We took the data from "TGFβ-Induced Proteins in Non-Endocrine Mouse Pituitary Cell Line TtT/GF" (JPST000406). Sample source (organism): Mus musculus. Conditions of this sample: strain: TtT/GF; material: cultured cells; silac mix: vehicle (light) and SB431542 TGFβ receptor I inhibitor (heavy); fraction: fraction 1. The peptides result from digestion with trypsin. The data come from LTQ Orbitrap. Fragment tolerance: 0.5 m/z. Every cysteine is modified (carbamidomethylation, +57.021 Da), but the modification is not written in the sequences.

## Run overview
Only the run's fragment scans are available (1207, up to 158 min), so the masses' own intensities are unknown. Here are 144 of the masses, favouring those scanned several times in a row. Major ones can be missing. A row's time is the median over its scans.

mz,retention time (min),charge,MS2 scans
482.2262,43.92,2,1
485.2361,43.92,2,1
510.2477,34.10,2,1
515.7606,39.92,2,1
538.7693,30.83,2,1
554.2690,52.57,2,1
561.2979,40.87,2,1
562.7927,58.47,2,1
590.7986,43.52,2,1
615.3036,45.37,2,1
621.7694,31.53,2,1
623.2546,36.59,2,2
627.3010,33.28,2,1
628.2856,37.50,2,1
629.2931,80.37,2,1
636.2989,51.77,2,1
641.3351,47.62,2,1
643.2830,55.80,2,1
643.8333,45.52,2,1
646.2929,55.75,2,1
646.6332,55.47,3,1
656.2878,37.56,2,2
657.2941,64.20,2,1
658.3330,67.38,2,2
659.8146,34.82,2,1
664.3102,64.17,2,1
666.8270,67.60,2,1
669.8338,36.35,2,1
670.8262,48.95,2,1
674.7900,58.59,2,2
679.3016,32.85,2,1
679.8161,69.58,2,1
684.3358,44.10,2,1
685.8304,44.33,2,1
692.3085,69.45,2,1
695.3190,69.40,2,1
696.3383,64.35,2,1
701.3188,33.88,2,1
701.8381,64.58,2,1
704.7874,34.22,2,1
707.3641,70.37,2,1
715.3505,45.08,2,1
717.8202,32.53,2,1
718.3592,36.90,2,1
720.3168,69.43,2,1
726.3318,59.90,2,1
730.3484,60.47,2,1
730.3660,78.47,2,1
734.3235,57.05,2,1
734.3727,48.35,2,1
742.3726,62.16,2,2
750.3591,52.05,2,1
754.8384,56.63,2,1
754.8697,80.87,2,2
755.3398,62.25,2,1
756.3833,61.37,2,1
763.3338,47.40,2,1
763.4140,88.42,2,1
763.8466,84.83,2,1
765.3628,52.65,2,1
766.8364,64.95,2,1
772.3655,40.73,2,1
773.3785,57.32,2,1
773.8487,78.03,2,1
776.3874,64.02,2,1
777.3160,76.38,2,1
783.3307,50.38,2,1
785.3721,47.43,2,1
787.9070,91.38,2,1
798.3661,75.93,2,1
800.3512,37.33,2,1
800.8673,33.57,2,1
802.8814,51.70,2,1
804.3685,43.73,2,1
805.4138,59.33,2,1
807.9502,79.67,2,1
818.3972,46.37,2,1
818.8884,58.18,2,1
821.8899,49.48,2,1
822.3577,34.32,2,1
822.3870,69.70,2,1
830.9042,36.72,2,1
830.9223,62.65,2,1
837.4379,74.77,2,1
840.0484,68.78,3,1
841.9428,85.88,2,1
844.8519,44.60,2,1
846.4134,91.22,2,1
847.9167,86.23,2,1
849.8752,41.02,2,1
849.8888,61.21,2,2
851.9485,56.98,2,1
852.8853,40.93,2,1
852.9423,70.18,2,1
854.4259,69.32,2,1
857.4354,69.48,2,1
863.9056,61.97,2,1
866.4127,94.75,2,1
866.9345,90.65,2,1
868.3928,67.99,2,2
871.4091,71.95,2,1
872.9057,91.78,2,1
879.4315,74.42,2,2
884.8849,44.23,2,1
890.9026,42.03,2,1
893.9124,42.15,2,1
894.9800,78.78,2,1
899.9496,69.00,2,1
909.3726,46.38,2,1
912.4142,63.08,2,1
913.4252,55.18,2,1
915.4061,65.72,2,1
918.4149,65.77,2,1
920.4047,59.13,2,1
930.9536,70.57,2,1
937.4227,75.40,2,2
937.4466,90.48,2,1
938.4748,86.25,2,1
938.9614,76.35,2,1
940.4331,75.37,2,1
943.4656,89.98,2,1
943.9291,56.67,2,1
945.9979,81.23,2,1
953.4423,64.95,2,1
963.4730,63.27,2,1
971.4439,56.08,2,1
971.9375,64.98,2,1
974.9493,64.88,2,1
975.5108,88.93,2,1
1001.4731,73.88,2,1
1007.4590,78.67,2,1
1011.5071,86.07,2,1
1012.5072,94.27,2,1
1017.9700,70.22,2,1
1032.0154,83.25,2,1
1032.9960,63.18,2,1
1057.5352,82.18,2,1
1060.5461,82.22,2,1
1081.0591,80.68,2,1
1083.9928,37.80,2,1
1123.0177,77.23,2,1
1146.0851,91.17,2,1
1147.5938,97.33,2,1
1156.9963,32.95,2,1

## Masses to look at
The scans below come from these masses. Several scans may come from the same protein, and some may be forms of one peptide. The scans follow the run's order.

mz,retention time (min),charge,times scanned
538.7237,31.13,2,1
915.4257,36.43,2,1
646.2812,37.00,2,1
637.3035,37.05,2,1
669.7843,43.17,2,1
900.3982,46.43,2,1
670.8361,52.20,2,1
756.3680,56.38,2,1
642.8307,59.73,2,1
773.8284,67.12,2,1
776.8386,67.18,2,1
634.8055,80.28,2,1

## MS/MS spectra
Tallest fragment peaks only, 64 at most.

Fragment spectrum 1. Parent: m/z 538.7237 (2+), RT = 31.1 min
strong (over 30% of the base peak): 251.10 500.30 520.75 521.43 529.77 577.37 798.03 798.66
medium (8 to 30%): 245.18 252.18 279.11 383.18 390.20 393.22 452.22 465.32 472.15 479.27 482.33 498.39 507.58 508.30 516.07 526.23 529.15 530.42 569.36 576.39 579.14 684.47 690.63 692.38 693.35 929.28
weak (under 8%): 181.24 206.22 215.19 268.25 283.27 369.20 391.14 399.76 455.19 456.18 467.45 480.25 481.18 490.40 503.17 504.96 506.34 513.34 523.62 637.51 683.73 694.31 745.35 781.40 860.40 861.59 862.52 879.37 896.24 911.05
Identified fragments:
529.77  parent-H2O++
798.66  y7+
251.10  a2+
684.47  y6+
498.39  y4+
569.36  y5+
579.14  b5+
279.11  b2+
383.18  y3+
508.30  b4+
393.22  b3+
896.24  b8+
781.40  y7-NH3+
399.76  y7++
879.37  b8-NH3+
181.24  y1+
Best candidate: DYNDADMAR(+6.02)
How sure: secure
Could also be: none close
Source protein: LRP chaperone MESD (Mesd, Q9ERE7)

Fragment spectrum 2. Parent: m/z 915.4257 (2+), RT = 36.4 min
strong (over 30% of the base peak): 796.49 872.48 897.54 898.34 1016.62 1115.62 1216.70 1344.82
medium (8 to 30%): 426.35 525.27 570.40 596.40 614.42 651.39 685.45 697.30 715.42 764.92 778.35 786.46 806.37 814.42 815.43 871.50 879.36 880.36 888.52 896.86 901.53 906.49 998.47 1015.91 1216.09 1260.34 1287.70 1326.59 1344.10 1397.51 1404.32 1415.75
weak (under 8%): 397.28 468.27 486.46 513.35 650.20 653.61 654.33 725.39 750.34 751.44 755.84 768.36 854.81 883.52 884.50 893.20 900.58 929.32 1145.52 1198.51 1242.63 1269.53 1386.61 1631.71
Identified fragments:
1016.62  y10+
1344.82  y14+
1216.70  y12+
796.49  b9-H2O+
1115.62  y11+
901.53  y9+
596.40  b7-H2O+
570.40  y6+
1287.70  y13+
1415.75  y15+
998.47  y10-H2O+
880.36  y18++
426.35  y4+
685.45  y7+
906.49  parent-H2O++
814.42  b9+
764.92  y16++
786.46  y8+
715.42  b8+
614.42  b7+
525.27  b6-H2O+
1386.61  b15-H2O+
883.52  y9-H2O+
486.46  b5+
1198.51  y12-H2O+
513.35  y5+
1145.52  b12+
1631.71  b18-H2O+
468.27  b5-H2O+
397.28  b4-H2O+
1242.63  b13-H2O+
Best candidate: AETLAGATVDDTDGSSGTR(+6.02)
How sure: secure
Could also be: none close
Source protein: FH1/FH2 domain-containing protein 1 (Fhod1, Q6P9Q4)

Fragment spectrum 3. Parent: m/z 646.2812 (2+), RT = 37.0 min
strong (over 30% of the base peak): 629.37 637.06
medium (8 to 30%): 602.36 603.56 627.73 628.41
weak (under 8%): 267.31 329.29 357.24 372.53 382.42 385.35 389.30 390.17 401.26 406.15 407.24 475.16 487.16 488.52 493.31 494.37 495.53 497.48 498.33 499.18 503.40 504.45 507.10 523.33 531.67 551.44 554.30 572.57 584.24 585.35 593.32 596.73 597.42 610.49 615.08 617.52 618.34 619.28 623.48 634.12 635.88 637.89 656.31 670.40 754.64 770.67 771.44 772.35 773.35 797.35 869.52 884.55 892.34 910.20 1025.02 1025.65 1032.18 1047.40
Identified fragments:
637.06  parent-H2O++
771.44  y7+
503.40  b4-NH3+
493.31  y5+
656.31  y6+
618.34  b5-NH3+
884.55  y8+
494.37  y5+ isotope
772.35  y7+ isotope
504.45  b4-NH3+ isotope
619.28  b5-NH3+ isotope
Best candidate: QDYIDYSDSGK with an M+1 precursor
How sure: probable
Could also be: none close
Source protein: H/ACA ribonucleoprotein complex subunit DKC1 (Dkc1, Q9ESX5)

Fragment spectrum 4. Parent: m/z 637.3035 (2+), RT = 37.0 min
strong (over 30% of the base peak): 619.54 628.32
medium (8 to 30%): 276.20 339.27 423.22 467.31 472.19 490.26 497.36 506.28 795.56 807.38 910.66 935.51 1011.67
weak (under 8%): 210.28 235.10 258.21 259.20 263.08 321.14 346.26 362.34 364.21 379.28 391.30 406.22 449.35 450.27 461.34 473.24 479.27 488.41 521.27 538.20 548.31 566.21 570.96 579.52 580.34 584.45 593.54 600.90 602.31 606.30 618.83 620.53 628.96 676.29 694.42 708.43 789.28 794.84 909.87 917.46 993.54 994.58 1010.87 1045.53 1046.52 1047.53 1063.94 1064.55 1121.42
Identified fragments:
628.32  parent-H2O++
1011.67  y9+
910.66  y8+
807.38  b7+
506.28  y9++
497.36  y9-H2O++
795.56  y7+
467.31  y4+
935.51  b8+
339.27  y3+
1064.55  b9+
263.08  b2+
235.10  a2+
708.43  y6+
364.21  b3+
917.46  b8-H2O+
566.21  b5+
694.42  b6+
210.28  y2+
993.54  y9-H2O+
1046.52  b9-H2O+
676.29  b6-H2O+
479.27  b4+
1121.42  b10+
548.31  b5-H2O+
Best candidate: DFTDSQLQEGK(+6.02)
How sure: secure
Could also be: none close
Source protein: Transgelin (Tagln, P37804)

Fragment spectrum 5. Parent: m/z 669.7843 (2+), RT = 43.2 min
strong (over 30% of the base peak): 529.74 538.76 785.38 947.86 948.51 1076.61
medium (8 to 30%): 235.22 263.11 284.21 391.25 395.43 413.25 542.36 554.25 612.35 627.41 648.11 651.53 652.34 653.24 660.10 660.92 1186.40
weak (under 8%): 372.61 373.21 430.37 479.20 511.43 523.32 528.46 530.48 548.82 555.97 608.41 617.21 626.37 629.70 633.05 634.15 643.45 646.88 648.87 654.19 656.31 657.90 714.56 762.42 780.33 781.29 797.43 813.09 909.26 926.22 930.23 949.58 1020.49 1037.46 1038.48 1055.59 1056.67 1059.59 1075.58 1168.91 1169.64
Identified fragments:
948.51  y7+
538.76  y8++
785.38  y6+
529.74  y8-H2O++
1076.61  y8+
660.92  parent-H2O++
554.25  b4+
391.25  b3+
1186.40  b9+
235.22  a2+
413.25  y3+
542.36  y4+
263.11  b2+
284.21  y2+
612.35  y9++
909.26  b7-NH3+
797.43  b6+
780.33  b6-NH3+
1037.46  b8-H2O+
373.21  b3-H2O+
949.58  y7+ isotope
781.29  b6-NH3+ isotope
Best candidate: DFQYNEEEMK(+6.02)
How sure: secure
Could also be: none close
Source protein: V-type proton ATPase subunit C 1 (Atp6v1c1, Q9Z1G3)

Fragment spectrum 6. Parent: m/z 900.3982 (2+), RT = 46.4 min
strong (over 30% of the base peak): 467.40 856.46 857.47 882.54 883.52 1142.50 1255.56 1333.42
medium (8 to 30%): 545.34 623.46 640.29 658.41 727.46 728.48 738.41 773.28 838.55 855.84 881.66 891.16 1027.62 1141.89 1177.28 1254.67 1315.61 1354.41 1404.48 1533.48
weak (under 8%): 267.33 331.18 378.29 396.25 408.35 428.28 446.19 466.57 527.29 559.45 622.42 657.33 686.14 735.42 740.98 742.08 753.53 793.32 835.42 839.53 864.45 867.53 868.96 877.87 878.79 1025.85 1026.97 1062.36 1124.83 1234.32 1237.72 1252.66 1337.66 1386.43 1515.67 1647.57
Identified fragments:
1255.56  y11+
1142.50  y10+
1333.42  b12+
467.40  y4+
1533.48  b14+
1027.62  y9+
1404.48  b13+
658.41  b6+
1354.41  y12+
1315.61  b12-H2O+
545.34  b5+
623.46  y6+
1177.28  b10+
640.29  b6-H2O+
891.16  parent-H2O++
738.41  y7+
773.28  b7+
1062.36  b9+
793.32  y14++
867.53  y8+
396.25  y3+
378.29  y3-H2O+
1386.43  b13-H2O+
446.19  b4+
1647.57  b15+
428.28  b4-H2O+
1337.66  y12-NH3+
1237.72  y11-H2O+
1234.32  b11+
1515.67  b14-H2O+
527.29  b5-H2O+
267.33  y2+
Best candidate: VDCAVLDCEDGVAENK(+6.02)
How sure: secure
Could also be: none close
Source protein: Citramalyl-CoA lyase, mitochondrial (Clybl, Q8R4N0)

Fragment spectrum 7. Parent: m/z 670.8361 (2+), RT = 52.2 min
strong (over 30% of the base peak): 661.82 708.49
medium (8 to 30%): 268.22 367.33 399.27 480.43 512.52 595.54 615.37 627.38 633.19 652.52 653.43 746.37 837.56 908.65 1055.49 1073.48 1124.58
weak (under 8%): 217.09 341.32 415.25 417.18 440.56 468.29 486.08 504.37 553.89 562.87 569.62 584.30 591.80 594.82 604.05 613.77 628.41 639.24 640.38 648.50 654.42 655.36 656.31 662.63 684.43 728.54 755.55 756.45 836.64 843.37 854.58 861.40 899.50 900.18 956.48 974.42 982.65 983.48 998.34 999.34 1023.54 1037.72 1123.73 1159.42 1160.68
Identified fragments:
661.82  parent-H2O++
708.49  y6+
512.52  y9++
837.56  y7+
595.54  y5+
1073.48  b10+
1124.58  y10+
268.22  y2+
908.65  y8+
633.19  b6+
615.37  b6-H2O+
1055.49  b10-H2O+
480.43  y4+
746.37  b7+
367.33  y3+
861.40  b8+
1023.54  y9+
974.42  b9+
504.37  b5+
562.87  y10++
956.48  b9-H2O+
843.37  b8-H2O+
1160.68  b11+
217.09  b2+
415.25  b4-H2O+
Best candidate: TDTDAELDLVSR(+6.02)
How sure: secure
Could also be: none close
Source protein: C-1-tetrahydrofolate synthase, cytoplasmic (Mthfd1, Q922D8)

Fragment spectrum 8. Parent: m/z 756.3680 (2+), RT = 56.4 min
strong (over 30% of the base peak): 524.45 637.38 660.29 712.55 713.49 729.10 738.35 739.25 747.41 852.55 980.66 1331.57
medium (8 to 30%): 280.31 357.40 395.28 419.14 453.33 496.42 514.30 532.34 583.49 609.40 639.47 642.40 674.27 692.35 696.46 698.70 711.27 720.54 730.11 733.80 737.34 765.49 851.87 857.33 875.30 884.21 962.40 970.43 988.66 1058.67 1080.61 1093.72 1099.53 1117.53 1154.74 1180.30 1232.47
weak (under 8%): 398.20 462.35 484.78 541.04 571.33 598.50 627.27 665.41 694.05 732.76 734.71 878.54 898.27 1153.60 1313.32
Identified fragments:
852.55  y7+
980.66  y8+
660.29  b6+
1331.57  b12+
524.45  y4+
637.38  y5+
988.66  b9+
532.34  b5+
395.28  y3+
642.40  b6-H2O+
1232.47  b11+
1117.53  b10+
875.30  b8+
1099.53  b10-H2O+
514.30  b5-H2O+
1093.72  y9+
970.43  b9-H2O+
280.31  y2+
857.33  b8-H2O+
765.49  y6+
419.14  b4+
Best candidate: DTDSLQSQIEDVR(+6.02)
How sure: secure
Could also be: none close
Source protein: Microtubule-actin cross-linking factor 1, isoforms 1/2/3/4 (Macf1, Q9QXZ0)

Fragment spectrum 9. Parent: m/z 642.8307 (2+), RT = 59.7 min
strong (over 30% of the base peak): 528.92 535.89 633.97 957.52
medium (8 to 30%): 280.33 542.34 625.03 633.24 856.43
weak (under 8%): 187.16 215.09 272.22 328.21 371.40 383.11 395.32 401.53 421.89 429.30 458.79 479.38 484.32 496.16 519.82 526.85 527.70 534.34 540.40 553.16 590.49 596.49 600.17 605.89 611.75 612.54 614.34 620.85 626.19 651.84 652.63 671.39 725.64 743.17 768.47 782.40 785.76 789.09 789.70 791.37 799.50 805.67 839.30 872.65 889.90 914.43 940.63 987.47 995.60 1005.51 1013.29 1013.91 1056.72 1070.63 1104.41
Identified fragments:
957.52  y8+
633.97  parent-H2O++
535.89  y9++
856.43  y7+
542.34  y4+
280.33  y2+
1104.41  b10+
1005.51  b9+
429.30  b4+
671.39  y5+
1070.63  y9+
215.09  b2+
479.38  y8++
799.50  y6+
987.47  b9-H2O+
328.21  b3+
395.32  y3+
596.49  b6-H2O+
614.34  b6+
Best candidate: DVLTGQEFDVR(+6.02)
How sure: secure
Could also be: none close
Source protein: Glycerol-3-phosphate dehydrogenase, mitochondrial (Gpd2, Q64521)

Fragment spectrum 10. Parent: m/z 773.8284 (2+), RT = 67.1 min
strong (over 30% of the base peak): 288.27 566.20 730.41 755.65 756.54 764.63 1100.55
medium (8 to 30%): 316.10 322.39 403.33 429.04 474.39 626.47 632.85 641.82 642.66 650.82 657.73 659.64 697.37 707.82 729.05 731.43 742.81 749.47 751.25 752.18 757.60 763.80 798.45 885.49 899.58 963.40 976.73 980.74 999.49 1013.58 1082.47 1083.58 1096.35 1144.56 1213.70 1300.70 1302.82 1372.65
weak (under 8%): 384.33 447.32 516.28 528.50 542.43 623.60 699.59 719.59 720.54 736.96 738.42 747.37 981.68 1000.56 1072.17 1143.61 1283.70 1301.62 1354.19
Identified fragments:
1100.55  y9+
764.63  parent-H2O++
566.20  y4+
1013.58  y8+
899.58  y7+
798.45  y6+
316.10  b3-H2O+
650.82  y11++
1300.70  y11+
697.37  y5+
963.40  b9-H2O+
1213.70  y10+
322.39  y2+
1372.65  b12+
749.47  b7+
516.28  b5-H2O+
447.32  b4+
1301.62  y11+ isotope
1283.70  y11-NH3+
Best candidate: DMSISNTTMDEFR
How sure: secure
Could also be: none close
Source protein: Cullin-3 (Cul3, Q9JLV5)

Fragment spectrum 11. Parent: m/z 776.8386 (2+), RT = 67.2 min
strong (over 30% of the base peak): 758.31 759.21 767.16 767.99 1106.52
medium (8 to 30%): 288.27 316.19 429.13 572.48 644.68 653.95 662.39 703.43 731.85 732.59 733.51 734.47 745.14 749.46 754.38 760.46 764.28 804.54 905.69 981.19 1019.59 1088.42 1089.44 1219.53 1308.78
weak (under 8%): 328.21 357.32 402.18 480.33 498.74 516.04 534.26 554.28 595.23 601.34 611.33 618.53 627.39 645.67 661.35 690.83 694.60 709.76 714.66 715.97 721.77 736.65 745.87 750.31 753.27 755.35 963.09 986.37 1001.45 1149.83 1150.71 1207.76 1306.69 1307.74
Relative to scan 10, this peptide measures about 6.02 Da heavier. Recurring here: scan 10's b7+. Shifted by that mass: scan 10's y2+ to 328.21, y4+ to 572.48, y5+ to 703.43, y6+ to 804.54, y7+ to 905.69.
Identified fragments:
1106.52  y9+
572.48  y4+
1019.59  y8+
804.54  y6+
429.13  b4-H2O+
905.69  y7+
703.43  y5+
653.95  y11++
749.46  b7+
1219.53  y10+
316.19  b3-H2O+
1207.76  b11-H2O+
1306.69  y11+
328.21  y2+
534.26  b5+
1001.45  y8-H2O+
750.31  b7+ isotope
Best candidate: DMSISNTTMDEFR(+6.02)
How sure: secure
Could also be: none close
Source protein: Cullin-3 (Cul3, Q9JLV5)

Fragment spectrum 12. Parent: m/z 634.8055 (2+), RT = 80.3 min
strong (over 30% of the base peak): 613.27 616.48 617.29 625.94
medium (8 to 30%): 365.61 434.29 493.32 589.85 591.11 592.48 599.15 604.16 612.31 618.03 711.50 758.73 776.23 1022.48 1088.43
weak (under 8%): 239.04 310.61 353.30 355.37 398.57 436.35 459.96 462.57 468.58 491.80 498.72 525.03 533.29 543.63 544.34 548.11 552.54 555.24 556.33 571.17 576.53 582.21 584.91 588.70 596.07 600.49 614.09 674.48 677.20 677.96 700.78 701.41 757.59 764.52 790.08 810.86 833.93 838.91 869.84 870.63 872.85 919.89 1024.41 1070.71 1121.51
Identified fragments:
625.94  parent-H2O++
1088.43  b9+
493.32  y4+
776.23  b6+
592.48  y5+
1022.48  y8+
677.20  b5+
Best candidate: DMEDWVQAIR(+6.02)
How sure: probable
Could also be: none close
Source protein: Rho GTPase-activating protein 22 (Arhgap22, Q8BL80)

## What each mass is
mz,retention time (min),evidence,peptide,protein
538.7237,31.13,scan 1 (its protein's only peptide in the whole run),DYNDADMAR(+6.02),Mesd (rests on one peptide)
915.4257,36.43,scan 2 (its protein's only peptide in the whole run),AETLAGATVDDTDGSSGTR(+6.02),Fhod1 (rests on one peptide)
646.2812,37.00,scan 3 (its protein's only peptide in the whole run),QDYIDYSDSGK with an M+1 precursor,Dkc1 (rests on one peptide)
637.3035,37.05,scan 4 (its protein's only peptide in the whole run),DFTDSQLQEGK(+6.02),Tagln (rests on one peptide)
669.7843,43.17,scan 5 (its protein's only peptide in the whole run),DFQYNEEEMK(+6.02),Atp6v1c1 (rests on one peptide)
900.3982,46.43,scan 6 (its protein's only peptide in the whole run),VDCAVLDCEDGVAENK(+6.02),Clybl (rests on one peptide)
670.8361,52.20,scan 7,TDTDAELDLVSR(+6.02),Mthfd1
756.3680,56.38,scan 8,DTDSLQSQIEDVR(+6.02),Macf1
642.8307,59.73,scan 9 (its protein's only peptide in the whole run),DVLTGQEFDVR(+6.02),Gpd2 (rests on one peptide)
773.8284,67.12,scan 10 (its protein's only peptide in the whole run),DMSISNTTMDEFR,Cul3 (rests on one peptide)
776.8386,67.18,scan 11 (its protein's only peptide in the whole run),DMSISNTTMDEFR(+6.02),Cul3 (rests on one peptide)
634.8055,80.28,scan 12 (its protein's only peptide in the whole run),DMEDWVQAIR(+6.02),Arhgap22 (rests on one peptide)